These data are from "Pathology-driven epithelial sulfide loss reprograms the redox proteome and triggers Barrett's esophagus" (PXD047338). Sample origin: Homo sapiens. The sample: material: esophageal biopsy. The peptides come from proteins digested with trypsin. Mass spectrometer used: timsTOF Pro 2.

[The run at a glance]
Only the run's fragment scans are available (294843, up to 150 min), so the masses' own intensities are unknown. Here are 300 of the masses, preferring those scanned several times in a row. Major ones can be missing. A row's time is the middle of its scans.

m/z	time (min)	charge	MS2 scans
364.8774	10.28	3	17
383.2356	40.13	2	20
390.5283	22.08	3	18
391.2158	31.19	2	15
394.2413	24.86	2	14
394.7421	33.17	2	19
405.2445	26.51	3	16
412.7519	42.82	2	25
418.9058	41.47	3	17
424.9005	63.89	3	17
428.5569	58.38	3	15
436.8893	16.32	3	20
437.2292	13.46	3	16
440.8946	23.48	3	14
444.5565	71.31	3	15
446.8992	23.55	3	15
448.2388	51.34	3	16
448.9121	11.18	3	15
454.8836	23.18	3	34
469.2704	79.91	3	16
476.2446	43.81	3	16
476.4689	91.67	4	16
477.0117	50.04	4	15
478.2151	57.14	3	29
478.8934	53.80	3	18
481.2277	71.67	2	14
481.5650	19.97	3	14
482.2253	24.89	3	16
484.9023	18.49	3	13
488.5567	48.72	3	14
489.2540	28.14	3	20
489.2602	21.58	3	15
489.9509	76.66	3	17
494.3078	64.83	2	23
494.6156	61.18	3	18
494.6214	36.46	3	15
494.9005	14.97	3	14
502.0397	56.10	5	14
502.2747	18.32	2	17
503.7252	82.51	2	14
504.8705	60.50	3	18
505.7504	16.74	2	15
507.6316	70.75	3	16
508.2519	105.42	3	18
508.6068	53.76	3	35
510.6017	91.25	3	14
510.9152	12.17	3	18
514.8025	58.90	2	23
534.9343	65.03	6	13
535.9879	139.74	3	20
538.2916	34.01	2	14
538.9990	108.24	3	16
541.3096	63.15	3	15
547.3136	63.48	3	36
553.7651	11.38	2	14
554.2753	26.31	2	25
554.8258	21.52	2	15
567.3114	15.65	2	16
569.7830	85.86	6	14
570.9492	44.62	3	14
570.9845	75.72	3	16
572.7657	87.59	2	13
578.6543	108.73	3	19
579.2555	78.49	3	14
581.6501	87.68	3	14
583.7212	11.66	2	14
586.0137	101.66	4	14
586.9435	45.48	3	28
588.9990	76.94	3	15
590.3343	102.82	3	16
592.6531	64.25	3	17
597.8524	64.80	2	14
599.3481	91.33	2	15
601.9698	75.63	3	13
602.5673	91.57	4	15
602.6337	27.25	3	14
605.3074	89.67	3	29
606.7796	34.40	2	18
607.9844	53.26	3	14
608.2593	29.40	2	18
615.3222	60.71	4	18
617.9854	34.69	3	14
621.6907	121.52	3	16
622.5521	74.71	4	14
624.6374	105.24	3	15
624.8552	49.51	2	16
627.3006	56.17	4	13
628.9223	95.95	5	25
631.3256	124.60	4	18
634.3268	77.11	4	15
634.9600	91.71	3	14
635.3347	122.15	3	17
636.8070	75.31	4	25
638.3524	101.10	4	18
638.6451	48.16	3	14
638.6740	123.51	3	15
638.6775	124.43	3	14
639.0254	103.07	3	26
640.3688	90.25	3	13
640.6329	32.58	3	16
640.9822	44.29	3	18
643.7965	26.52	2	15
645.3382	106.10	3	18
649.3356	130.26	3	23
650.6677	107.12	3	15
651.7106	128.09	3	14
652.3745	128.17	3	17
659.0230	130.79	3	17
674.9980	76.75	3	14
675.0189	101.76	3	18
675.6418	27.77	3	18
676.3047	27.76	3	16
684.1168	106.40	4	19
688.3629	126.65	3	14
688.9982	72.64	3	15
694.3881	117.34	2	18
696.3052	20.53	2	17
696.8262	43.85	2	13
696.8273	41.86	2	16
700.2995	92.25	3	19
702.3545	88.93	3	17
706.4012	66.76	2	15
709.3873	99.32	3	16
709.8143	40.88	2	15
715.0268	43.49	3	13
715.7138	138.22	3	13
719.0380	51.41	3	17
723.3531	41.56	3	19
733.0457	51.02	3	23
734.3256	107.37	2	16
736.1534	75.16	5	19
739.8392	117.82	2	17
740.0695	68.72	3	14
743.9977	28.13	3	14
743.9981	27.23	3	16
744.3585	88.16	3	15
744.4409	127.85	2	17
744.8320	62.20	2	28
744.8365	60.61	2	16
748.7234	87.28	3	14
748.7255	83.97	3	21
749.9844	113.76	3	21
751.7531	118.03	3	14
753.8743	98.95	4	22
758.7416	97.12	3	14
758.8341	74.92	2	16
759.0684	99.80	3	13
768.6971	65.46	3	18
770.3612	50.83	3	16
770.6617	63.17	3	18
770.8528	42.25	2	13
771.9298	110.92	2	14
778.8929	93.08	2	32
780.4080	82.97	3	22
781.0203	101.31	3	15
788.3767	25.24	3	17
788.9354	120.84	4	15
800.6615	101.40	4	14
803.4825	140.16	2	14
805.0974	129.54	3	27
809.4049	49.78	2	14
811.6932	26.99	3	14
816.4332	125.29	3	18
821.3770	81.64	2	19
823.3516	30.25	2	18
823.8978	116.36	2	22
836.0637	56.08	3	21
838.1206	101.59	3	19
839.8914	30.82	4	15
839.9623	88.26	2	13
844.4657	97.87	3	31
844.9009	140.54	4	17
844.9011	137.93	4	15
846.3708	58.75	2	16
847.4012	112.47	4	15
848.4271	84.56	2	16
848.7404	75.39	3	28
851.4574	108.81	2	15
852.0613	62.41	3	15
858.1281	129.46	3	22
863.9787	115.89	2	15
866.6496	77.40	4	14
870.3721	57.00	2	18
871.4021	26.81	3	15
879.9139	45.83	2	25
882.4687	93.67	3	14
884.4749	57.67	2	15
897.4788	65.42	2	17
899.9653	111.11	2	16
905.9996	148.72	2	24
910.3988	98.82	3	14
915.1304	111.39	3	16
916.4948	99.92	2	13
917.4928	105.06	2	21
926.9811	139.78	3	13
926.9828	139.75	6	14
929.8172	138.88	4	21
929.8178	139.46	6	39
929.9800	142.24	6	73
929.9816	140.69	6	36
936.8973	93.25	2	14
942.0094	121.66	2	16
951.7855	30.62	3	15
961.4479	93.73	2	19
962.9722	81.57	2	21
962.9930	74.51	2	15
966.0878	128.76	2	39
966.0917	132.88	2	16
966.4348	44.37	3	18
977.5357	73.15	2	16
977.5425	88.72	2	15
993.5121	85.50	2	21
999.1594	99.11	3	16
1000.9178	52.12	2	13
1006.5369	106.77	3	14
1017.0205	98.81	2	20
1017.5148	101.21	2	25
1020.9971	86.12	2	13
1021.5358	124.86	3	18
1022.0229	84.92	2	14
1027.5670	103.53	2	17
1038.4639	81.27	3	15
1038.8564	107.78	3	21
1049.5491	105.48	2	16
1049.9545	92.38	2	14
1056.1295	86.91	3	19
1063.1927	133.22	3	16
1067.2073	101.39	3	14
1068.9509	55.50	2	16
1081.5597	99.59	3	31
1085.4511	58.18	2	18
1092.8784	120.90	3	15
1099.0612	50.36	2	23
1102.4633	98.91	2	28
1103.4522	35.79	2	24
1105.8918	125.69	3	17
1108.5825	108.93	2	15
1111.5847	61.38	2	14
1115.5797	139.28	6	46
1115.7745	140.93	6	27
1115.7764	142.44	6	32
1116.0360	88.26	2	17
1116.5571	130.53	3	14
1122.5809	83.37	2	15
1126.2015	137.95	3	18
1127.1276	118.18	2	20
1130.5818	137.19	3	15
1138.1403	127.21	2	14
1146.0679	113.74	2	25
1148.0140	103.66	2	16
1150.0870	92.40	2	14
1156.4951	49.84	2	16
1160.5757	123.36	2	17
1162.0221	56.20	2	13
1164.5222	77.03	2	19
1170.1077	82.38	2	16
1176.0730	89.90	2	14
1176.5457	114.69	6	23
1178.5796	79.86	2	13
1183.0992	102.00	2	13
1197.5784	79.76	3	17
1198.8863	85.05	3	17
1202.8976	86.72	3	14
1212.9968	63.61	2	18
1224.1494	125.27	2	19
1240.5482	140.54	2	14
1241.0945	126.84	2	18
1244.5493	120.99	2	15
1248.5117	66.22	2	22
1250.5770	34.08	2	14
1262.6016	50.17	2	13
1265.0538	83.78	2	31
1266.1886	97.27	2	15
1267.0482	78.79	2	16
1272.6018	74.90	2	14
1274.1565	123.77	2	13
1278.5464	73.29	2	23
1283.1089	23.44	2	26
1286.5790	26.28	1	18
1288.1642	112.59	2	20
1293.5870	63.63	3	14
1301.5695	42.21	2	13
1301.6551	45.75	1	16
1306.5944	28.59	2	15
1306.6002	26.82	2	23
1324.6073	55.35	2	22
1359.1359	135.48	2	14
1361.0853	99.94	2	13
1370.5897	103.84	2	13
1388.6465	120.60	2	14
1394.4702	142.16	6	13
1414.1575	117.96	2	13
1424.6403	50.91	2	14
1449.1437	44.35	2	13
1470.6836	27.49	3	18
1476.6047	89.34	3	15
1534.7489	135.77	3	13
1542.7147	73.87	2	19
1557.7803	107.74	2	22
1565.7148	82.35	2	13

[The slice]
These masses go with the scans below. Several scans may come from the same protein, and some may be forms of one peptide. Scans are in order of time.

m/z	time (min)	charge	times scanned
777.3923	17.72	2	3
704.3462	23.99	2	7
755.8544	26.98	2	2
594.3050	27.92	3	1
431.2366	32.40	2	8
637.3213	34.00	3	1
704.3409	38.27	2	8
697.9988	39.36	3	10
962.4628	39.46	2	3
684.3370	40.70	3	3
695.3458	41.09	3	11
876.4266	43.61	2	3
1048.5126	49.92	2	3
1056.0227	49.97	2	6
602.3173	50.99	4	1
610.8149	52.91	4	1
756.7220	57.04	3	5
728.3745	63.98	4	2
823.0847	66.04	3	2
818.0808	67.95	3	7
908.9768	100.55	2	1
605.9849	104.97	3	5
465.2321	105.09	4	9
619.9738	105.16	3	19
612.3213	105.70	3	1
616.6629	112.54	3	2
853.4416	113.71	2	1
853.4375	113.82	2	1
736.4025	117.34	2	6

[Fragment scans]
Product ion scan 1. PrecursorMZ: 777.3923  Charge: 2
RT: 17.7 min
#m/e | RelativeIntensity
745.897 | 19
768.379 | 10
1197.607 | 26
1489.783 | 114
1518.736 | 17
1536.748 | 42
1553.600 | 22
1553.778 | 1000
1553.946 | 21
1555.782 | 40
ID: KEVSTNTAM(+15.99)IQTSK
Chance of being right: 30%
Not ruled out: something unlisted, 70%
From: Keratin, type I cytoskeletal 13 (KRT13, P13646) (or a close relative), a common contaminant, if the peptide is right
Assignments: 1553.778: precursor; 768.379: precursor-H2O++

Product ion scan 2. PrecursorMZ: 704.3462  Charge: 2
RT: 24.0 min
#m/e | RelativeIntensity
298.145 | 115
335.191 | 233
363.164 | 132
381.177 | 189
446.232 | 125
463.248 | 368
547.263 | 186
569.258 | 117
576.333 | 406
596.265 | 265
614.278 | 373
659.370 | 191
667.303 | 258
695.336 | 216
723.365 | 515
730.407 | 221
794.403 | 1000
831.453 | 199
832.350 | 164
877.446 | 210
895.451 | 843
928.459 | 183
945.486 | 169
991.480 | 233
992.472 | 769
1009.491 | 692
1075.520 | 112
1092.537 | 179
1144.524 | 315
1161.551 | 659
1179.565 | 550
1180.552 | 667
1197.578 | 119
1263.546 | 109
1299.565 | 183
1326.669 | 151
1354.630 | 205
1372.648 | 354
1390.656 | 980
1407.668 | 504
ID: (-18.01)-EVSTNTAM(+15.99)IQTSK
Chance of being right: 60%
Not ruled out: something unlisted, 40%
From: Keratin, type I cytoskeletal 13 (KRT13, P13646) (or a close relative), a common contaminant, if the peptide is right
Assignments: 794.403: y7; 895.451: y8; 992.472: y9-NH3; 1009.491: y9; 1180.552: y11-NH3; 1179.565: y11-H2O; 723.365: y6; 1407.668: precursor; 576.333: y5; 614.278: b6; 463.248: y4; 596.265: b6-H2O; 667.303: b7-H2O; 335.191: y3; 991.480: y9-H2O; 730.407: y7-CH4SO; 695.336: precursor-H2O++; 877.446: y8-H2O; 831.453: y8-CH4SO; 659.370: y6-CH4SO; 381.177: b4-H2O; 547.263: y10-NH3++; 1092.537: y10-H2O; 832.350: b8; 1197.578: y11

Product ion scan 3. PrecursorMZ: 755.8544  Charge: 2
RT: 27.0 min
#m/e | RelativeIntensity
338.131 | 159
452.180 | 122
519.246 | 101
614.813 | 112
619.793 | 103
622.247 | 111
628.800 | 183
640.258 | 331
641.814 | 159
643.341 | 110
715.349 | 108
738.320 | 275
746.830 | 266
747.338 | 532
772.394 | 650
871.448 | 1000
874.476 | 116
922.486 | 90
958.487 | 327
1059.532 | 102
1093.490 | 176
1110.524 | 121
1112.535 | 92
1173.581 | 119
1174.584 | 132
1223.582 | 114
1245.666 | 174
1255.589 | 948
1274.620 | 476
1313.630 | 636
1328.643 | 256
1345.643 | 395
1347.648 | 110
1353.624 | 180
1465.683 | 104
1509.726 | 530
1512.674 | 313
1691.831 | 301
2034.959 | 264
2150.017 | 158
ID: SAELNKEVSTNTAM(+15.99)
Chance of being right: 99%
From: Keratin, type I cytoskeletal 13 (KRT13, P13646) (or a close relative), a common contaminant
Assignments: 871.448: b8; 772.394: b7; 747.338: precursor-NH3++; 1274.620: b12; 1345.643: b13; 640.258: y6; 958.487: b9; 1328.643: b13-NH3; 628.800: b12-H2O++; 1093.490: y10-NH3; 1174.584: b11 isotope; 452.180: y4; 1110.524: y10; 1173.581: b11; 1223.582: y11; 622.247: y6-H2O; 643.341: b6; 1059.532: b10

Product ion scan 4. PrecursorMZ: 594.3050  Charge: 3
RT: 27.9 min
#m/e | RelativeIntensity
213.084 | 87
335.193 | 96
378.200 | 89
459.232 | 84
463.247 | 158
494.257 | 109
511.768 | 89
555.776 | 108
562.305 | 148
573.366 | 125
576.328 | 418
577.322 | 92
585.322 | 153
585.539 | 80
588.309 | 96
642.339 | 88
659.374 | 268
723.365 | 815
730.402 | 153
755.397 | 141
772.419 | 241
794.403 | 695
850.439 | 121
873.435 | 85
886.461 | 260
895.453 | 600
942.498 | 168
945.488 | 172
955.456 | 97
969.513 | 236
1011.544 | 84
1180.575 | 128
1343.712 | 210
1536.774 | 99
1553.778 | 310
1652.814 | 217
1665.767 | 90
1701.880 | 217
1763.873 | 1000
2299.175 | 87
ID: LNKEVSTNTAM(+15.99)IQTSK
Chance of being right: 99%
From: Keratin, type I cytoskeletal 13 (KRT13, P13646) (or a close relative), a common contaminant
Assignments: 723.365: y6; 794.403: y7; 895.453: y8; 576.328: y5; 1553.778: y14; 659.374: y6-CH4SO; 886.461: b8; 772.419: b7; 969.513: b9-H2O; 463.247: y4; 730.402: y7-CH4SO; 755.397: b7-NH3; 494.257: b9++; 555.776: y10++; 1536.774: y14-NH3; 588.309: precursor-H2O+++; 335.193: y3; 378.200: b7-NH3++

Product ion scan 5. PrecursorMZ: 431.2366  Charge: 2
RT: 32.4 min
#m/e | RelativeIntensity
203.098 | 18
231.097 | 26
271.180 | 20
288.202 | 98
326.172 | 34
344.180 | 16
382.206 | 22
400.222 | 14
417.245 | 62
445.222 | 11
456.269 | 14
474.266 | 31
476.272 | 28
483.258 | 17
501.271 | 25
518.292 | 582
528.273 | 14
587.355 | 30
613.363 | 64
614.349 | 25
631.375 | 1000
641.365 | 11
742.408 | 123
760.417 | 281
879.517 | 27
ID: TEITELR
Chance of being right: 99%
From: Keratin, type I cytoskeletal 13 (KRT13, P13646) (or a close relative), a common contaminant
Assignments: 631.375: y5; 518.292: y4; 760.417: y6; 742.408: y6-H2O; 288.202: y2; 613.363: y5-H2O; 417.245: y3; 326.172: b3-H2O; 231.097: b2; 614.349: y5-NH3; 344.180: b3; 400.222: y3-NH3

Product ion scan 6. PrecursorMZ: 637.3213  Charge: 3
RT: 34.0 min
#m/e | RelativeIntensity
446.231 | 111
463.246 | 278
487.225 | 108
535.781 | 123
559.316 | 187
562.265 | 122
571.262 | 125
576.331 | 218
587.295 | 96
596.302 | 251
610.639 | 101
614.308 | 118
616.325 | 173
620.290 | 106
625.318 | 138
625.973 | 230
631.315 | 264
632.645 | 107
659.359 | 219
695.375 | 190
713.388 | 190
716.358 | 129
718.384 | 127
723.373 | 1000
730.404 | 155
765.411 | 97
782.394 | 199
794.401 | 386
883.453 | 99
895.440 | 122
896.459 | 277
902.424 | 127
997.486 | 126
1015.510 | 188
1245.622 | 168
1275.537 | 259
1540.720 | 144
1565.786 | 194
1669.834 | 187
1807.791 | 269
Against scan 4, the neutral mass is about 129.05 Da heavier. Recurring here: that scan's y4, y5, y6, y7 and y8. Shifted by that mass: scan 4's b8 to 1015.510 (b9 here).
ID: ELNKEVSTNTAM(+15.99)IQTSK
Chance of being right: 90%
From: Keratin, type I cytoskeletal 13 (KRT13, P13646) (or a close relative), a common contaminant
Assignments: 723.373: y6; 794.401: y7; 463.246: y4; 631.315: precursor-H2O+++; 596.302: b5-H2O; 576.331: y5; 782.394: b7-H2O; 695.375: b6-H2O; 713.388: b6; 1015.510: b9; 559.316: y5-NH3; 730.404: y7-CH4SO; 997.486: b9-H2O; 895.440: y8; 614.308: b5; 446.231: y4-NH3; 883.453: b8-H2O

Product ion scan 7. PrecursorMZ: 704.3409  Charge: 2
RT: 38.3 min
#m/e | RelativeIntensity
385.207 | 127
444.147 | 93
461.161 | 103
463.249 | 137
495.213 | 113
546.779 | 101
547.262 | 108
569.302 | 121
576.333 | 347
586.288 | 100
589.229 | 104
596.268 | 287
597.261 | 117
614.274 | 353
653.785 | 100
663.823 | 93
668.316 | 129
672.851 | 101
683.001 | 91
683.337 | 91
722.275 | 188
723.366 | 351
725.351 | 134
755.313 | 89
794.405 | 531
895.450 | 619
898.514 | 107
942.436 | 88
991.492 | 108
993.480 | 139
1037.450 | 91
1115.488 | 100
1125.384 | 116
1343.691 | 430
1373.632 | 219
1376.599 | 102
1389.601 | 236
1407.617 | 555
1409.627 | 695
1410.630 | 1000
ID: no confident match

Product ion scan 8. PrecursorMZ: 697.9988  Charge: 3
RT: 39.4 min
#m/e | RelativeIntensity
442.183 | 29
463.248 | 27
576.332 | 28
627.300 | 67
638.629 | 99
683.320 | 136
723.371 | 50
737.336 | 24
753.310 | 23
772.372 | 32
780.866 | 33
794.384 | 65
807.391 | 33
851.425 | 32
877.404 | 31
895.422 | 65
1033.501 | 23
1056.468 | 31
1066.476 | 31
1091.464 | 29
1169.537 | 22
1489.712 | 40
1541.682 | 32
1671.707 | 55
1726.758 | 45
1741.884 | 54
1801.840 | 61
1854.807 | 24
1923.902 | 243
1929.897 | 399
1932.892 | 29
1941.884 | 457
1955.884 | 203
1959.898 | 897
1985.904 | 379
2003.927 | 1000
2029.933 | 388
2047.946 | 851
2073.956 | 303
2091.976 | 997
ID: SAELNKEVSTNTAM(+15.99)IQTSK and an aluminium ion in place of three protons (+23.958 Da), position not fixed by the fragments
Chance of being right: 40%
Not ruled out: something unlisted, 60%
From: Keratin, type I cytoskeletal 13 (KRT13, P13646) (or a close relative), a common contaminant, if the peptide is right
Assignments: 2091.976: precursor; 895.422: b8; 723.371: y6; 1066.476: b10-NH3; 877.404: b8-H2O; 576.332: y5; 463.248: y4

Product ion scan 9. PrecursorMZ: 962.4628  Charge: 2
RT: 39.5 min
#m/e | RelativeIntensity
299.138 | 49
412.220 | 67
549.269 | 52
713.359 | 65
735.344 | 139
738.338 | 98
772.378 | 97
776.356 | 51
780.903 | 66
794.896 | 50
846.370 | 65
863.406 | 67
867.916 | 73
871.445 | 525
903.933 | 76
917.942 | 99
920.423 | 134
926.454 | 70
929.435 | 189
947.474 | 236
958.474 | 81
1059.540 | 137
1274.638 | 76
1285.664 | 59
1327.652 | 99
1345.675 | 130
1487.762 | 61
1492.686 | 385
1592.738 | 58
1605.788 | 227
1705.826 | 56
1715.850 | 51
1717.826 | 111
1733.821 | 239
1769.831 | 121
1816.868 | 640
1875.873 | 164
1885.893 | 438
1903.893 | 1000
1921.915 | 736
Against scan 3, the neutral mass is about 413.22 Da heavier. The peaks in common include scan 3's b7, b8, b9, b10 and b12.
ID: SAELNKEVSTNTAMIQTS
Chance of being right: 80%
Not ruled out: something unlisted, 20%
From: Keratin, type I cytoskeletal 13 (KRT13, P13646) (or a close relative), a common contaminant, if the peptide is right
Assignments: 871.445: b8; 1059.540: b10; 1345.675: b13; 1717.826: b16; 1327.652: b13-H2O; 772.378: b7; 958.474: b9; 1274.638: b12

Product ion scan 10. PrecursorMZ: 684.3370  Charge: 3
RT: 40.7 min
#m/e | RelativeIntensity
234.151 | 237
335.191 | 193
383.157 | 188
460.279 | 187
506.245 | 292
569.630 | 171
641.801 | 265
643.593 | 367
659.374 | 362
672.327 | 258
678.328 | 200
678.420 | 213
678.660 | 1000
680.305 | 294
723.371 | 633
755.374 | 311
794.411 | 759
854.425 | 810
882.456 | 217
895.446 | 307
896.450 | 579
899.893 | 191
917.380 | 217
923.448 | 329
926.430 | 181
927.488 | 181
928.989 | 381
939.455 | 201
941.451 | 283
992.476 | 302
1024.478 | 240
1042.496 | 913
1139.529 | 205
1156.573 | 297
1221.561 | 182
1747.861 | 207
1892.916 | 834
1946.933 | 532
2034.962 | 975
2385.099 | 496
Compared with scan 6, this peptide measures about 141.05 Da heavier. Recurring here: scan 6's y6, y7 and y8. Shifted by that mass: scan 6's b6 to 854.425 (b8 here).
ID: SAELN(-17.03)KEVSTNTAM(+15.99)IQTSK
Chance of being right: 70%
Not ruled out: something unlisted, 30%
From: Keratin, type I cytoskeletal 13 (KRT13, P13646) (or a close relative), a common contaminant, if the peptide is right
Assignments: 678.660: precursor-NH3+++; 1042.496: b10; 1892.916: y17; 854.425: b8; 794.411: y7; 723.371: y6; 1946.933: y18-NH3; 659.374: y6-CH4SO; 923.448: b9-H2O; 895.446: y8; 992.476: y9-NH3; 941.451: b9; 1024.478: b10-H2O; 882.456: y16++; 1139.529: b11-NH3; 678.328: precursor-H2O+++; 335.191: y3

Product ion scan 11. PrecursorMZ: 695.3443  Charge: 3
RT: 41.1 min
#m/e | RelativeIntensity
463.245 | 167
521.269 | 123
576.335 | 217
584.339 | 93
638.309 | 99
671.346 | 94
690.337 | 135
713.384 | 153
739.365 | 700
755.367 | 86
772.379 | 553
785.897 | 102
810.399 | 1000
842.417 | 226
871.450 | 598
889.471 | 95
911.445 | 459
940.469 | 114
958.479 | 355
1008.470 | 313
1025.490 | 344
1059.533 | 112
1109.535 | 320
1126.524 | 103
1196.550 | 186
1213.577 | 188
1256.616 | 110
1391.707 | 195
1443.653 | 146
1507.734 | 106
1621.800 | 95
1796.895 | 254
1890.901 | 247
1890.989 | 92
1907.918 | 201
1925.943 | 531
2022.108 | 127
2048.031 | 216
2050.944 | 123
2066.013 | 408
Compared with scan 3, this peptide measures about 573.32 Da heavier. Shared peaks include that scan's b7, b8, b9 and b10. Shifted by that mass: that scan's y4 to 1025.490 (y9 here), y6 to 1213.577 (y11 here), y11 to 1796.895 (y16 here).
ID: SAELNKEVSTNTAM(+31.99)IQTSK
Chance of being right: 90%
From: Keratin, type I cytoskeletal 13 (KRT13, P13646) (or a close relative), a common contaminant
Assignments: 810.399: y7; 739.365: y6; 871.450: b8; 772.379: b7; 1925.943: y17; 911.445: y8; 958.479: b9; 1025.490: y9; 1008.470: y9-NH3; 1796.895: y16; 842.417: y15++; 576.335: y5; 1907.918: y17-H2O; 1213.577: y11; 1196.550: y11-NH3; 463.245: y4; 521.269: b10-H2O++; 940.469: b9-H2O; 1059.533: b10; 1256.616: b12-H2O; 1126.524: y10; 755.367: b7-NH3

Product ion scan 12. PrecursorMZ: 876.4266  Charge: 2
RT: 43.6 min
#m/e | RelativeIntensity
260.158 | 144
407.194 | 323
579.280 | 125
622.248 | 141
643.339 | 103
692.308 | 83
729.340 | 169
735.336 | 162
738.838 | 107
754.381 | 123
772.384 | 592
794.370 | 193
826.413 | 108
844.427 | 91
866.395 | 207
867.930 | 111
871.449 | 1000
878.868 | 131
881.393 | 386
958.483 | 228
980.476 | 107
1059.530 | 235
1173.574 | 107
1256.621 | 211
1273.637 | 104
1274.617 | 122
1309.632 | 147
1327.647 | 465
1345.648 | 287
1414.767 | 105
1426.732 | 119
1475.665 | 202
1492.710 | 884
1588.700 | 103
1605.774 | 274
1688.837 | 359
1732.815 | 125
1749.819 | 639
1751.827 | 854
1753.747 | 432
Compared with scan 3, the neutral mass is about 241.14 Da heavier. The peaks in common include scan 3's b6, b7, b8, b9, b10, b11, b12 and b13. Moved by the same mass: that scan's y6 to 881.393 (y8 here).
ID: SAELNKEVSTNTAM(+15.99)IQ
Chance of being right: 99%
From: Keratin, type I cytoskeletal 13 (KRT13, P13646) (or a close relative), a common contaminant
Assignments: 871.449: b8; 772.384: b7; 1327.647: b13-H2O; 881.393: y8; 407.194: y3; 1345.648: b13; 1605.774: b15; 1059.530: b10; 958.483: b9; 1256.621: b12-H2O; 1475.665: b14-NH3; 794.370: y7; 260.158: y2; 579.280: y5; 754.381: b7-H2O; 1274.617: b12; 1173.574: b11; 980.476: y9; 643.339: b6; 844.427: precursor-CH4SO++

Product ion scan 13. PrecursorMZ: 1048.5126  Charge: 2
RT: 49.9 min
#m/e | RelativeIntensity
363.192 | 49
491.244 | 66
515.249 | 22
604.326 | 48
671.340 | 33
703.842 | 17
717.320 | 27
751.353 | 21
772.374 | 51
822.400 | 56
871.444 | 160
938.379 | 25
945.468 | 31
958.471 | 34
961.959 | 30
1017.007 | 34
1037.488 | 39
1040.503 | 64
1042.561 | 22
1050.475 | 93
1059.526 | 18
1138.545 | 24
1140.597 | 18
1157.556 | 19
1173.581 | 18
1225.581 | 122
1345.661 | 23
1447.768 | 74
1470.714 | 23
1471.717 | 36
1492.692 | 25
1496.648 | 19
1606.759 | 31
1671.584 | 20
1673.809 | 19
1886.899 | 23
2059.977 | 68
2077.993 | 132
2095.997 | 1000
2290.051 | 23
ID: SAELNKEVSTNTAM(+15.99)IQTS(+27.99)K
Chance of being right: 50%
Not ruled out: SAELNKEVSTNTAM(+15.99)IQT(+27.99)SK, 40%
From: Keratin, type I cytoskeletal 13 (KRT13, P13646) (or a close relative), a common contaminant
Assignments, taking the likeliest candidate: 2095.997: precursor; 871.444: b8; 1225.581: y11; 491.244: y4; 822.400: y7; 772.374: b7; 363.192: y3; 604.326: y5; 1037.488: y9; 958.471: b9; 1492.692: b14; 1138.545: y10; 1345.661: b13; 515.249: b5; 751.353: y6; 1173.581: b11; 1059.526: b10

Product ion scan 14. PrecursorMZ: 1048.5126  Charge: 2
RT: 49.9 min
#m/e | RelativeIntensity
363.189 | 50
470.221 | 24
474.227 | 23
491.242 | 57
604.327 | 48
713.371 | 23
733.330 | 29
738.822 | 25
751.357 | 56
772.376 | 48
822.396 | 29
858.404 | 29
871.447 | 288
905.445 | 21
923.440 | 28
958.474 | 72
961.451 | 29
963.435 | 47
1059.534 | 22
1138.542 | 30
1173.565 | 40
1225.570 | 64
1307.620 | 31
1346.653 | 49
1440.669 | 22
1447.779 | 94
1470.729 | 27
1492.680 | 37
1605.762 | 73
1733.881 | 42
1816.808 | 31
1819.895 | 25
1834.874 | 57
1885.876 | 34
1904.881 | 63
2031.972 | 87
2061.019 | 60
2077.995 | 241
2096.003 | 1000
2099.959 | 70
Relative to scan 12, this peptide measures about 344.17 Da heavier. Shared peaks include scan 12's b7, b8, b9, b10, b11 and b15. Moved by the same mass: that scan's y2 to 604.327 (y5 here), y3 to 751.357 (y6 here), y5 to 923.440 (y8 here), y7 to 1138.542 (y10 here), y8 to 1225.570 (y11 here).
ID: SAELNKEVSTNTAM(+15.99)IQTS(+27.99)K
Chance of being right: 75%
Not ruled out: SAELNKEVSTNTAM(+15.99)IQT(+27.99)SK, 10%; SAELNKEVSTNTAM(+15.99)IQTSK(+27.99), 5%
From: Keratin, type I cytoskeletal 13 (KRT13, P13646) (or a close relative), a common contaminant
Assignments, taking the likeliest candidate: 2096.003: precursor; 871.447: b8; 1605.762: b15; 958.474: b9; 1225.570: y11; 1834.874: b17; 491.242: y4; 751.357: y6; 363.189: y3; 772.376: b7; 604.327: y5; 1173.565: b11; 1492.680: b14; 1307.620: y12-NH3; 1138.542: y10; 858.404: b16-H2O++; 822.396: y7; 923.440: y8; 1059.534: b10; 905.445: y8-H2O

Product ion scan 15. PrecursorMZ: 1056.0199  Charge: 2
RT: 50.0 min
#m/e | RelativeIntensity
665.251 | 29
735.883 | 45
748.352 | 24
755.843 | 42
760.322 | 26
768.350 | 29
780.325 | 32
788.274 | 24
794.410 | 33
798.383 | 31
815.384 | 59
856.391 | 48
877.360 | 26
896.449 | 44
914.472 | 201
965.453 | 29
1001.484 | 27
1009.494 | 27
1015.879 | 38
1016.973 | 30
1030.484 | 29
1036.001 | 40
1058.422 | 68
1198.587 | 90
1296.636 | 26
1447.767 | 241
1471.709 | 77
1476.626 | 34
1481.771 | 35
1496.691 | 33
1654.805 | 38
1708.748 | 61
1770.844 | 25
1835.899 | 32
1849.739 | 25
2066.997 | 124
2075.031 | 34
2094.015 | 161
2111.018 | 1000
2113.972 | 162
ID: SAELNK(+43.01)EVSTNTAM(+15.99)IQTSK
Chance of being right: 35%
Not ruled out: something unlisted, 65%
From: Keratin, type I cytoskeletal 13 (KRT13, P13646) (or a close relative), a common contaminant, if the peptide is right
Assignments: 2111.018: precursor; 815.384: b7; 896.449: b8-H2O; 794.410: y7; 768.350: b14++; 1009.494: y9; 1001.484: b9; 1296.636: y12

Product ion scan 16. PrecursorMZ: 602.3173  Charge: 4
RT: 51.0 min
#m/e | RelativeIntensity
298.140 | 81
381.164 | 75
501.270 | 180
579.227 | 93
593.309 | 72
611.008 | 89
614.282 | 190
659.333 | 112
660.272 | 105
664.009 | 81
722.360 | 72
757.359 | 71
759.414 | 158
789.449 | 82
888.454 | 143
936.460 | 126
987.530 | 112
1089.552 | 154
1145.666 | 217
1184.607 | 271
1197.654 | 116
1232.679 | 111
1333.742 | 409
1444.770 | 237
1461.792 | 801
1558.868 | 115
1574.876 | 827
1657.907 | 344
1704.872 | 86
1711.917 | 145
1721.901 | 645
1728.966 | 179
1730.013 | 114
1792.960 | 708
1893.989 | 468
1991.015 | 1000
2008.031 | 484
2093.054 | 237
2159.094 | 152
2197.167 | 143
ID: EVST(-18.01)NTAM(+15.99)IQTSKTEITELRR
Chance of being right: 40%
Not ruled out: EVSTNT(-18.01)AM(+15.99)IQTSKTEITELRR, 25%; EVS(-18.01)TNTAM(+15.99)IQTSKTEITELRR, 20%; something unlisted, 15%
From: Keratin, type I cytoskeletal 13 (KRT13, P13646) (or a close relative), a common contaminant
Assignments, taking the likeliest candidate: 1991.015: y17-NH3; 1574.876: y13; 1461.792: y12; 1792.960: y15; 1721.901: y14; 2008.031: y17; 1893.989: y16; 1333.742: y11; 1657.907: y14-CH4SO; 1444.770: y12-NH3; 1145.666: y9; 614.282: b6; 1089.552: y19++; 888.454: y15-NH3++; 1232.679: y10; 1704.872: y14-NH3; 298.140: b3-H2O

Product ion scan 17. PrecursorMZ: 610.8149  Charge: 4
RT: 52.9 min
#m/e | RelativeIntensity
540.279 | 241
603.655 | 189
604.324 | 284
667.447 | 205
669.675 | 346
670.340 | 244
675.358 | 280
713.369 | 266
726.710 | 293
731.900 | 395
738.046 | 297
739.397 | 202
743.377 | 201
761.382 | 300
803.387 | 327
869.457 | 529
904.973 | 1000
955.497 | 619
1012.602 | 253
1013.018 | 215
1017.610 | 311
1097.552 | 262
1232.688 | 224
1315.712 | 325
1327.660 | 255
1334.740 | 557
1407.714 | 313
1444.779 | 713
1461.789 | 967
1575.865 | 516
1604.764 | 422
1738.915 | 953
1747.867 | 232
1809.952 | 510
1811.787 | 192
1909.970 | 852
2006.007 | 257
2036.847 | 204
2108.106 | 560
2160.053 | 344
ID: EVSTNTAM(+31.99)IQTSKTEITELRR
Chance of being right: 35%
Not ruled out: something unlisted, 65%
From: Keratin, type I cytoskeletal 13 (KRT13, P13646) (or a close relative), a common contaminant, if the peptide is right
Assignments: 904.973: y15++; 1461.789: y12; 1909.970: y16; 1444.779: y12-NH3; 955.497: y16++; 869.457: y14++; 1315.712: y11-H2O; 738.046: y19+++; 675.358: y17+++; 1097.552: y19-H2O++; 2006.007: y17-H2O; 1232.688: y10; 603.655: y15+++

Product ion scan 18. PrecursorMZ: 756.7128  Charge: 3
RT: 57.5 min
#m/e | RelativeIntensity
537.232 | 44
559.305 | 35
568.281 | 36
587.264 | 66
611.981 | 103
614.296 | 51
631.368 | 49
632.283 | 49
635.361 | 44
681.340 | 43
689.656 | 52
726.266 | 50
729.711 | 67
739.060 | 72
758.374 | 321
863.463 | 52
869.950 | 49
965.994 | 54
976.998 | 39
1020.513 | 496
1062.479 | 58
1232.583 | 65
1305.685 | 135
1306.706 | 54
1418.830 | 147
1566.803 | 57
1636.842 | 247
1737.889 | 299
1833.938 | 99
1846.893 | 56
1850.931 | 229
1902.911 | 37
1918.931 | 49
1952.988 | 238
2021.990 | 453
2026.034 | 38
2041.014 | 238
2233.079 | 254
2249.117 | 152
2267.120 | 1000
ID: EVSTNTAM(+15.99)IQTSKTEITELR
Chance of being right: 90%
From: Keratin, type I cytoskeletal 13 (KRT13, P13646) (or a close relative), a common contaminant
Assignments: 1020.513: y18++; 2021.990: y18-H2O; 1737.889: y15; 1636.842: y14; 1952.988: y17; 1305.685: y11; 1833.938: y16-H2O; 632.283: b6; 631.368: y5; 976.998: y17++

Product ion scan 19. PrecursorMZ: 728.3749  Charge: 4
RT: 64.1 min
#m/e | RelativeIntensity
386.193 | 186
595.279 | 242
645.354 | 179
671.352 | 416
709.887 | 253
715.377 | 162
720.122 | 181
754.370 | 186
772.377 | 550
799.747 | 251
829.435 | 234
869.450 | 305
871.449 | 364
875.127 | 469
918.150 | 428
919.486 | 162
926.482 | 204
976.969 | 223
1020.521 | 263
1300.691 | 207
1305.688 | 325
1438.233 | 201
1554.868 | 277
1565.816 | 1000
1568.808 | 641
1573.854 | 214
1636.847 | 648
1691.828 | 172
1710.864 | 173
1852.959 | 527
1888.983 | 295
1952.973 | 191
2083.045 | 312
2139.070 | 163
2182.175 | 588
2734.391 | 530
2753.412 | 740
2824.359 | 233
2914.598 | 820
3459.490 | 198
Relative to scan 18, the neutral mass is about 642.35 Da heavier. The peaks in common include scan 18's y11, y14, y17 and y18++.
ID: SAELNKEVSTNTAM(+15.99)IQTSKTEITELR
Chance of being right: 90%
From: Keratin, type I cytoskeletal 13 (KRT13, P13646) (or a close relative), a common contaminant
Assignments: 1565.816: y13; 1636.847: y14; 772.377: b7; 2734.391: y24-H2O; 875.127: y23+++; 918.150: y24+++; 871.449: b8; 1305.688: y11; 869.450: y15++; 1888.983: y17-CH4SO; 1020.521: y18++; 709.887: y12++; 926.482: y16++; 1952.973: y17; 754.370: b7-H2O; 2139.070: y19

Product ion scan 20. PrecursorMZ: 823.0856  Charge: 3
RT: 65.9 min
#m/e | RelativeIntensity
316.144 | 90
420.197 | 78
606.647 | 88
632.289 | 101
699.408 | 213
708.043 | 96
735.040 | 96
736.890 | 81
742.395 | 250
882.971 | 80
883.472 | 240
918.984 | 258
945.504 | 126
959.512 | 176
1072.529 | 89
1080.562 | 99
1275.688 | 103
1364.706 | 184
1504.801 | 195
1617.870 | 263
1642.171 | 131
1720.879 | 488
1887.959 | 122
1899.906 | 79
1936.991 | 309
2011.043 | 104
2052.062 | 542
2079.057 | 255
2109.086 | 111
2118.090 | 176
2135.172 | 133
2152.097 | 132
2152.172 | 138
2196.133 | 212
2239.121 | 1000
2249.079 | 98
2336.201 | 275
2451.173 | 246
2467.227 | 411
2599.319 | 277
ID: not identified

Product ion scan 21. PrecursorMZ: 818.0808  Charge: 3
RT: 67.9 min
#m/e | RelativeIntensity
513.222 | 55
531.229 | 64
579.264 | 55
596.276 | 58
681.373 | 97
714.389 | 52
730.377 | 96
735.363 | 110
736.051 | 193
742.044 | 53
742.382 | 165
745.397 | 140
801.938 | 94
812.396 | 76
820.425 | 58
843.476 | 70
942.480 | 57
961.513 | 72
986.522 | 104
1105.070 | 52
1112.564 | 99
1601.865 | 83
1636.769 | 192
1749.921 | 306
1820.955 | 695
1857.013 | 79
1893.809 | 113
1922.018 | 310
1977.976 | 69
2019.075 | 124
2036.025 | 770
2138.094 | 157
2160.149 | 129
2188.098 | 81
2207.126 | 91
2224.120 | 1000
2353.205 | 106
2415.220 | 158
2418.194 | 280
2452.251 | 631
ID: EVSTNTAM(+15.99)IQTS(+27.99)KTEITELRR
Chance of being right: 10%
Not ruled out: EVSTNTAM(+15.99)IQT(+27.99)SKTEITELRR, 10%; EVSTNTAM(+15.99)IQTSKTEIT(+27.99)ELRR, 10%; EVSTNTAM(+15.99)IQTSKT(+27.99)EITELRR, 10%; something unlisted, 60%
From: Keratin, type I cytoskeletal 13 (KRT13, P13646) (or a close relative), a common contaminant, if the peptide is right
Assignments, taking the likeliest candidate: 2224.120: y19; 2036.025: y17; 1820.955: y15; 1922.018: y16; 1749.921: y14; 745.397: y12++; 1112.564: y19++; 681.373: y11++; 801.938: y13++; 2207.126: y19-NH3; 812.396: precursor-NH3+++; 961.513: y16++; 513.222: b5-H2O; 742.044: y19+++

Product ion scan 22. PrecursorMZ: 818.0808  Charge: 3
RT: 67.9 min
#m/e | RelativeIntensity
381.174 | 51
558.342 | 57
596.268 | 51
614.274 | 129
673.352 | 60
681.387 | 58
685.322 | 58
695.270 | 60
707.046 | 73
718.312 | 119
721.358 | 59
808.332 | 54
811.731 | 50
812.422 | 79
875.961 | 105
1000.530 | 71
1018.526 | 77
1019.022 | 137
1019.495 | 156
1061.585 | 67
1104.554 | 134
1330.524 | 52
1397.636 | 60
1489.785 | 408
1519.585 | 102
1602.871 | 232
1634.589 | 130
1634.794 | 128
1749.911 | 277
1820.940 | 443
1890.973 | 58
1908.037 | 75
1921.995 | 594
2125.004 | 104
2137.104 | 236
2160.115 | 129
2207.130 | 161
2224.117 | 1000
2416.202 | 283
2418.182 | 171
ID: EVSTNTAM(+15.99)IQTS(+27.99)KTEITELRR
Chance of being right: 15%
Not ruled out: EVSTNTAM(+15.99)IQT(+27.99)SKTEITELRR, 10%; something unlisted, 75%
From: Keratin, type I cytoskeletal 13 (KRT13, P13646) (or a close relative), a common contaminant, if the peptide is right
Assignments, taking the likeliest candidate: 2224.117: y19; 1921.995: y16; 1820.940: y15; 1489.785: y12; 1749.911: y14; 2137.104: y18; 1602.871: y13; 2207.130: y19-NH3; 1019.022: y17++ isotope; 2160.115: y19-CH4SO; 614.274: b6-H2O; 812.422: precursor-NH3+++; 1018.526: y17++; 1000.530: y8-NH3; 685.322: b7-H2O

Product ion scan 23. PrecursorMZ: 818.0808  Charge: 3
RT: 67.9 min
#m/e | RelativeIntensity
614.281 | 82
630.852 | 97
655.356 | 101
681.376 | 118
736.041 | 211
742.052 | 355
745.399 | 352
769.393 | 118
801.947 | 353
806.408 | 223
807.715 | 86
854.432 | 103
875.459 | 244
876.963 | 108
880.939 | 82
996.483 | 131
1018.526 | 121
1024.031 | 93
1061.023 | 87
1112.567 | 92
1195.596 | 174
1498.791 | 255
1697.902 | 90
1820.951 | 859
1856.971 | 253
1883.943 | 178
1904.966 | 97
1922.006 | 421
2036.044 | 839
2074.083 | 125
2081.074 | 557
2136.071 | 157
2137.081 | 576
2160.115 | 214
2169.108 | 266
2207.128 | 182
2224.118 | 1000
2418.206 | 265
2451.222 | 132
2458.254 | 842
ID: EVSTNTAM(+15.99)IQTS(+27.99)KTEITELRR
Chance of being right: 30%
Not ruled out: EVSTNTAM(+15.99)IQTSKTEIT(+27.99)ELRR, 25%; EVSTNTAM(+15.99)IQTSKT(+27.99)EITELRR, 25%; EVSTNTAM(+15.99)IQTSK(+27.99)TEITELRR, 5%; something unlisted, 15%
From: Keratin, type I cytoskeletal 13 (KRT13, P13646) (or a close relative), a common contaminant, if the peptide is right
Assignments, taking the likeliest candidate: 2224.118: y19; 1820.951: y15; 2036.044: y17; 2137.081: y18; 1922.006: y16; 801.947: y13++; 745.399: y12++; 875.459: y14++; 2160.115: y19-CH4SO; 2207.128: y19-NH3; 1018.526: y17++; 681.376: y11++; 630.852: y10++; 1904.966: y16-NH3; 1112.567: y19++; 614.281: b6-H2O; 880.939: b16-H2O++

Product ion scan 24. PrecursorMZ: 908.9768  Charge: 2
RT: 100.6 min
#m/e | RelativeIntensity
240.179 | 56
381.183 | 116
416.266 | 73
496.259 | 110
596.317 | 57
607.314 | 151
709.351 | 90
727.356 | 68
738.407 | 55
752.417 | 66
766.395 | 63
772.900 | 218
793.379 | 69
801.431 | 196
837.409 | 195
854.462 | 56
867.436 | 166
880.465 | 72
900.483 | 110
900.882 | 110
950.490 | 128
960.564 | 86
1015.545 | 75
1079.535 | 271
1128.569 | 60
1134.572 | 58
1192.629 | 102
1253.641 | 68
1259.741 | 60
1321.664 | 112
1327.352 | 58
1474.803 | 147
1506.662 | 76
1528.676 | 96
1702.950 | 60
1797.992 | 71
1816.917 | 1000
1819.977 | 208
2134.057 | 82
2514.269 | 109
ID: TLQ(-17.03)GLEIELQSQLSM(+15.99)K
Chance of being right: 20%
Not ruled out: TIQ(-17.03)GLEIELQSQLSM(+15.99)K, 20%; something unlisted, 60%
From: Keratin, type I cytoskeletal 13 (KRT13, P13646) (or a close relative), a common contaminant, if the peptide is right
Assignments, taking the likeliest candidate: 1816.917: precursor; 1079.535: y9; 837.409: y7; 867.436: b8; 607.314: b6-H2O; 950.490: y8; 381.183: y3; 1321.664: y11; 1192.629: y10; 709.351: y6; 793.379: y14-NH3++; 738.407: b7

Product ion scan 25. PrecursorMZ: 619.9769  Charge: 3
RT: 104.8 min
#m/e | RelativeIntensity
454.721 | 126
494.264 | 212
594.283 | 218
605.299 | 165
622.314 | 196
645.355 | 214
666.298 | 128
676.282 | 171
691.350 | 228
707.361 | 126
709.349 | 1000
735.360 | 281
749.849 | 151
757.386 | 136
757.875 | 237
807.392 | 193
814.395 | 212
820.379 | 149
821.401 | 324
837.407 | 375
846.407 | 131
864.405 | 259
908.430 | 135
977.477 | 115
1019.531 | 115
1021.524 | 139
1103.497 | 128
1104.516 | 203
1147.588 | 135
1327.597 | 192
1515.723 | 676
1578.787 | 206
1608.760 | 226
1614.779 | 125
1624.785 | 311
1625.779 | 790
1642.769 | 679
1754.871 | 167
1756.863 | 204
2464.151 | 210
ID: TLQGLEIELQSQLSM(+15.99)K with an aluminium ion in place of three protons (+23.958 Da) (unlocalised)
Chance of being right: 45%
Not ruled out: TIQGLEIELQSQLSM(+15.99)K plus an aluminium ion in place of three protons (+23.958 Da), site not determined, 45%
From: Keratin, type I cytoskeletal 13 (KRT13, P13646) (or a close relative), a common contaminant
Assignments, taking the likeliest candidate: 709.349: y6; 1625.779: y14-H2O; 1515.723: y13; 837.407: y7; 691.350: y6-H2O; 645.355: y6-CH4SO; 494.264: y4; 1756.863: y15; 622.314: y5; 1327.597: y11-H2O; 605.299: y5-NH3; 749.849: y13-NH3++; 820.379: y7-NH3; 1021.524: b9; 908.430: b8; 666.298: b6

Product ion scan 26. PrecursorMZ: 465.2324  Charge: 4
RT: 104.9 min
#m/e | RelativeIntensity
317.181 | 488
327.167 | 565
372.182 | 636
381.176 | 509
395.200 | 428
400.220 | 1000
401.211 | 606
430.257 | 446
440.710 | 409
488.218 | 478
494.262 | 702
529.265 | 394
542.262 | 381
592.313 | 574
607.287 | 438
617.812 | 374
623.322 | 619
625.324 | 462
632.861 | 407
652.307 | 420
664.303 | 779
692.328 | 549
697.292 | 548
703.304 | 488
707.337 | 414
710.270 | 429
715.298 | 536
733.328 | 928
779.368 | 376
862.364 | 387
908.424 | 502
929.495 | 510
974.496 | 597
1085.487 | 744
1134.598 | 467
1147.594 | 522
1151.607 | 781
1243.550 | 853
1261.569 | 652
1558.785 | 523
ID: TLQGLEIELQSQLSM(+15.99)K + an aluminium ion in place of three protons (+23.958 Da) (site open)
Chance of being right: 15%
Not ruled out: TIQGLEIELQSQLSM(+15.99)K with an aluminium ion in place of three protons (+23.958 Da); the site is not settled, 15%; something unlisted, 70%
From: Keratin, type I cytoskeletal 13 (KRT13, P13646) (or a close relative), a common contaminant, if the peptide is right
Assignments, taking the likeliest candidate: 400.220: b4; 664.303: y11-H2O++; 494.262: y4; 692.328: y6-NH3; 381.176: y3; 908.424: b8; 317.181: y3-CH4SO

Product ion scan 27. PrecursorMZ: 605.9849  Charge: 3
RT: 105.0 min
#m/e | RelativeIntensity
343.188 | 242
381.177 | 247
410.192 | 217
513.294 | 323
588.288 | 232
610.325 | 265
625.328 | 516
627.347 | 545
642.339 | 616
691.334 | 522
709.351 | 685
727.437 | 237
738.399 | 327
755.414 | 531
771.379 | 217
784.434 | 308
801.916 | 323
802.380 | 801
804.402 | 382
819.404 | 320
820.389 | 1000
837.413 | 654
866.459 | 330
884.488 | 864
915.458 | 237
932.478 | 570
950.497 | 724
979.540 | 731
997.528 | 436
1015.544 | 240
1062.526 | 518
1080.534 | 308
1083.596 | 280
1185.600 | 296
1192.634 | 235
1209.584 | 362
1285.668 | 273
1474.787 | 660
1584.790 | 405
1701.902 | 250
ID: unidentified

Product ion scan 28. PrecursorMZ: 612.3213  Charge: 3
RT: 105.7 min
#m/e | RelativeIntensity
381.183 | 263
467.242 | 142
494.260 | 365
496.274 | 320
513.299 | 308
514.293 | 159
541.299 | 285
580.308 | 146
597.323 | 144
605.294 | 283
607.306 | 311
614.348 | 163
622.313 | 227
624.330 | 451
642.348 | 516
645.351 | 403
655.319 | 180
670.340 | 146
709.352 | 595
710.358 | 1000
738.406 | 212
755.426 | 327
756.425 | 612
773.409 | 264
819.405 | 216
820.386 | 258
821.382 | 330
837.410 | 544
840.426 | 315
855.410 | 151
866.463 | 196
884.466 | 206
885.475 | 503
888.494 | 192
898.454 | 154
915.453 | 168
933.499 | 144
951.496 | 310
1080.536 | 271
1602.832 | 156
ID: TLQGLEIELQSQLSM(+15.99)K as its M+1 isotope
Chance of being right: 85%
Not ruled out: something unlisted, 15%
From: Keratin, type I cytoskeletal 13 (KRT13, P13646) (or a close relative), a common contaminant
Assignments: 710.358: y6 isotope; 756.425: b7 isotope; 709.352: y6; 837.410: y7; 642.348: b6; 885.475: b8 isotope; 624.330: b6-H2O; 645.351: y6-CH4SO; 494.260: y4; 821.382: y7-NH3 isotope; 755.426: b7; 496.274: b5-NH3; 513.299: b5; 605.294: y5-NH3; 773.409: y7-CH4SO; 381.183: y3; 820.386: y7-NH3; 622.313: y5; 819.405: y7-H2O; 738.406: b7-NH3; 884.466: b8; 866.463: b8-H2O; 614.348: a6; 467.242: y8-NH3++

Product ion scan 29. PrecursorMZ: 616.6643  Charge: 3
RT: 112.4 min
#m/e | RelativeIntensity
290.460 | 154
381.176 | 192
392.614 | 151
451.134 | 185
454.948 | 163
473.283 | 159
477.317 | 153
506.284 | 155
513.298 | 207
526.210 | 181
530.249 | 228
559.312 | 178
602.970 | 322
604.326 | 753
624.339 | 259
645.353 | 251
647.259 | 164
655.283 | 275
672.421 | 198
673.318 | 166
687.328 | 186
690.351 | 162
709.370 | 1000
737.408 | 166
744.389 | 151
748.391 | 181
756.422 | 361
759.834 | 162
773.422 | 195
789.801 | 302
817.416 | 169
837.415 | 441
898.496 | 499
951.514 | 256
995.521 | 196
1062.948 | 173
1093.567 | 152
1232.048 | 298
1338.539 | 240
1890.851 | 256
ID: TLQGLEIE(+14.02)LQSQLSM(+15.99)K
Chance of being right: 20%
Not ruled out: TIQGLEIE(+14.02)LQSQLSM(+15.99)K, 20%; something unlisted, 60%
From: Keratin, type I cytoskeletal 13 (KRT13, P13646) (or a close relative), a common contaminant, if the peptide is right
Assignments, taking the likeliest candidate: 898.496: b8; 837.415: y7; 624.339: b6-H2O; 645.353: y6-CH4SO; 513.298: b5; 381.176: y3; 817.416: y14++; 737.408: b7-H2O; 1093.567: y9; 744.389: y13-H2O++

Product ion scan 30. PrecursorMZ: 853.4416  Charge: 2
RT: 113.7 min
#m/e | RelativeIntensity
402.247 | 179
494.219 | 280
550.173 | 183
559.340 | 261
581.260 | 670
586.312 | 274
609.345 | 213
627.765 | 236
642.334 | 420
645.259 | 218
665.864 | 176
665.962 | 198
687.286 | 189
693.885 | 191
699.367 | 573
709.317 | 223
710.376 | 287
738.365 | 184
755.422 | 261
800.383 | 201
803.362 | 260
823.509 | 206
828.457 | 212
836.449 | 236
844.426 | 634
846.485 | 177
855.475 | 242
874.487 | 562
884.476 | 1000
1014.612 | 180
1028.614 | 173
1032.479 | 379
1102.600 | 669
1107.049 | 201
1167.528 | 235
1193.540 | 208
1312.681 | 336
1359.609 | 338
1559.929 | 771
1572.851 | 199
ID: TLQGLEIELQSQLSM(+15.99)
Chance of being right: 35%
Not ruled out: TIQGLEIELQSQLSM(+15.99), 35%; something unlisted, 30%
From: Keratin, type I cytoskeletal 13 (KRT13, P13646) (or a close relative), a common contaminant, if the peptide is right
Assignments, taking the likeliest candidate: 884.476: b8; 581.260: y5; 844.426: precursor-H2O++; 642.334: b6; 494.219: y4; 755.422: b7; 709.317: y6

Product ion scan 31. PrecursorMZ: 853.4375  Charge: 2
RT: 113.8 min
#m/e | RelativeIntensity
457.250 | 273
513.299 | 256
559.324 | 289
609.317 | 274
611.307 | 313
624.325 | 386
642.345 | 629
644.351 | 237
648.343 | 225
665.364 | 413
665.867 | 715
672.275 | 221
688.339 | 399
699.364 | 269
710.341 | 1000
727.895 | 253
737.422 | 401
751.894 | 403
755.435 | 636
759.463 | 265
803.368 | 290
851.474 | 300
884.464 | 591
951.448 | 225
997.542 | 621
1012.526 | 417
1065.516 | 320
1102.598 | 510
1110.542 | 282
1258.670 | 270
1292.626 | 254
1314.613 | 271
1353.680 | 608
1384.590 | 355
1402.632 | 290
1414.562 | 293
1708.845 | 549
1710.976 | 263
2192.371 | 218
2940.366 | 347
ID: TLQGLEIELQSQLSM(+15.99)
Chance of being right: 40%
Not ruled out: TIQGLEIELQSQLSM(+15.99), 40%; something unlisted, 20%
From: Keratin, type I cytoskeletal 13 (KRT13, P13646) (or a close relative), a common contaminant
Assignments, taking the likeliest candidate: 755.435: b7; 642.345: b6; 997.542: b9; 884.464: b8; 737.422: b7-H2O; 624.325: b6-H2O; 513.299: b5; 951.448: y8

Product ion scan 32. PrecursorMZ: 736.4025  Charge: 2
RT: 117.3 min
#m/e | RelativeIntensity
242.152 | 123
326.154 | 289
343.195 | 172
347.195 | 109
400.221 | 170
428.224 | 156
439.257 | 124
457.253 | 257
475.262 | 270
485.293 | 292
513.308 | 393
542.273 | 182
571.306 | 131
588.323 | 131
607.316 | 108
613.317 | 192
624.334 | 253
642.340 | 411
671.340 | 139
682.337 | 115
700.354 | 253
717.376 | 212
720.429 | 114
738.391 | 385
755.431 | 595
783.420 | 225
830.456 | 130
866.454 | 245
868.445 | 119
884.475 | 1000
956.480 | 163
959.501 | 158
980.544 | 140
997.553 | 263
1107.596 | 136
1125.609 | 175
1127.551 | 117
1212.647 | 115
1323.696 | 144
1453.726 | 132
ID: TLQGLEIELQSQL
Chance of being right: 50%
Not ruled out: TIQGLEIELQSQL, 50%
From: Keratin, type I cytoskeletal 13 (KRT13, P13646) (or a close relative), a common contaminant
Assignments, taking the likeliest candidate: 884.475: b8; 755.431: b7; 642.340: b6; 513.308: b5; 738.391: b7-NH3; 997.553: b9; 624.334: b6-H2O; 700.354: y6-NH3; 866.454: b8-H2O; 717.376: y6; 1125.609: b10; 343.195: b3; 400.221: b4; 959.501: y8; 1323.696: b12-NH3; 980.544: b9-NH3; 1107.596: b10-H2O; 571.306: y5-NH3; 830.456: y7; 1212.647: b11; 347.195: y3

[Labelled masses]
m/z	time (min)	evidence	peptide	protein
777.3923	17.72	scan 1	KEVSTNTAM(+15.99)IQTSK (only a guess)	KRT13 (or a close relative), a contaminant, if the peptide is right
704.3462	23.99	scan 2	(-18.01)-EVSTNTAM(+15.99)IQTSK (uncertain)	KRT13 (or a close relative), a contaminant, if the peptide is right
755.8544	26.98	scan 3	SAELNKEVSTNTAM(+15.99)	KRT13 (or a close relative), a contaminant
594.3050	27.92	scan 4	LNKEVSTNTAM(+15.99)IQTSK	KRT13 (or a close relative), a contaminant
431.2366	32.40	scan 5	TEITELR	KRT13 (or a close relative), a contaminant
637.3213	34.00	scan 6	ELNKEVSTNTAM(+15.99)IQTSK	KRT13 (or a close relative), a contaminant
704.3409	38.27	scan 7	unassigned	-
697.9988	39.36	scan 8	SAELNKEVSTNTAM(+15.99)IQTSK with an aluminium ion in place of three protons (+23.958 Da) (unlocalised) (only a guess)	KRT13 (or a close relative), a contaminant, if the peptide is right
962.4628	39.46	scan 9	SAELNKEVSTNTAMIQTS (uncertain)	KRT13 (or a close relative), a contaminant, if the peptide is right
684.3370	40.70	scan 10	SAELN(-17.03)KEVSTNTAM(+15.99)IQTSK (uncertain)	KRT13 (or a close relative), a contaminant, if the peptide is right
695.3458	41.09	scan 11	SAELNKEVSTNTAM(+31.99)IQTSK	KRT13 (or a close relative), a contaminant
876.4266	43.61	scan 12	SAELNKEVSTNTAM(+15.99)IQ	KRT13 (or a close relative), a contaminant
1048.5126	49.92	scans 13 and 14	SAELNKEVSTNTAM(+15.99)IQTS(+27.99)K (site uncertain)	KRT13 (or a close relative), a contaminant
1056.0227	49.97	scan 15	SAELNK(+43.01)EVSTNTAM(+15.99)IQTSK (only a guess)	KRT13 (or a close relative), a contaminant, if the peptide is right
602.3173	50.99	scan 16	EVST(-18.01)NTAM(+15.99)IQTSKTEITELRR (site uncertain)	KRT13 (or a close relative), a contaminant
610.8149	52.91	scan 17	EVSTNTAM(+31.99)IQTSKTEITELRR (only a guess)	KRT13 (or a close relative), a contaminant, if the peptide is right
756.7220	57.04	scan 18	EVSTNTAM(+15.99)IQTSKTEITELR	KRT13 (or a close relative), a contaminant
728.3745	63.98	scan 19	SAELNKEVSTNTAM(+15.99)IQTSKTEITELR	KRT13 (or a close relative), a contaminant
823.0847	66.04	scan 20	unassigned	-
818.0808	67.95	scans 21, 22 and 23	EVSTNTAM(+15.99)IQTS(+27.99)KTEITELRR (only a guess)	KRT13 (or a close relative), a contaminant, if the peptide is right
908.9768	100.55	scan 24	TLQ(-17.03)GLEIELQSQLSM(+15.99)K (only a guess)	KRT13 (or a close relative), a contaminant, if the peptide is right
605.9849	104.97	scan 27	unassigned	-
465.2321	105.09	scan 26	TLQGLEIELQSQLSM(+15.99)K with an aluminium ion in place of three protons (+23.958 Da) (unlocalised) (only a guess)	KRT13 (or a close relative), a contaminant, if the peptide is right
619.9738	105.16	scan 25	TLQGLEIELQSQLSM(+15.99)K, carrying an aluminium ion in place of three protons (+23.958 Da) at an undetermined site (I or L uncertain)	KRT13 (or a close relative), a contaminant
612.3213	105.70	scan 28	TLQGLEIELQSQLSM(+15.99)K as its M+1 isotope	KRT13 (or a close relative), a contaminant
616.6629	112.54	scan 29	TLQGLEIE(+14.02)LQSQLSM(+15.99)K (only a guess)	KRT13 (or a close relative), a contaminant, if the peptide is right
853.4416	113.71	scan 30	TLQGLEIELQSQLSM(+15.99) (only a guess)	KRT13 (or a close relative), a contaminant, if the peptide is right
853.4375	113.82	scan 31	TLQGLEIELQSQLSM(+15.99) (I or L uncertain)	KRT13 (or a close relative), a contaminant
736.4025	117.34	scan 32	TLQGLEIELQSQL (I or L uncertain)	KRT13 (or a close relative), a contaminant

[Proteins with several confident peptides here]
- Scans 3, 4, 5, 6, 11, 12, 13, 14, 16, 18, 19, 25, 28, 31 and 32: 12 peptides of Keratin, type I cytoskeletal 13 (KRT13, P13646), a common contaminant. These scans cover residues 300-342 of its 458 residues. 3 of the peptides could also come from a close relative. Scans 1, 2, 8, 9, 10, 15, 17, 21, 22, 23, 24, 26, 29 and 30 may belong here too.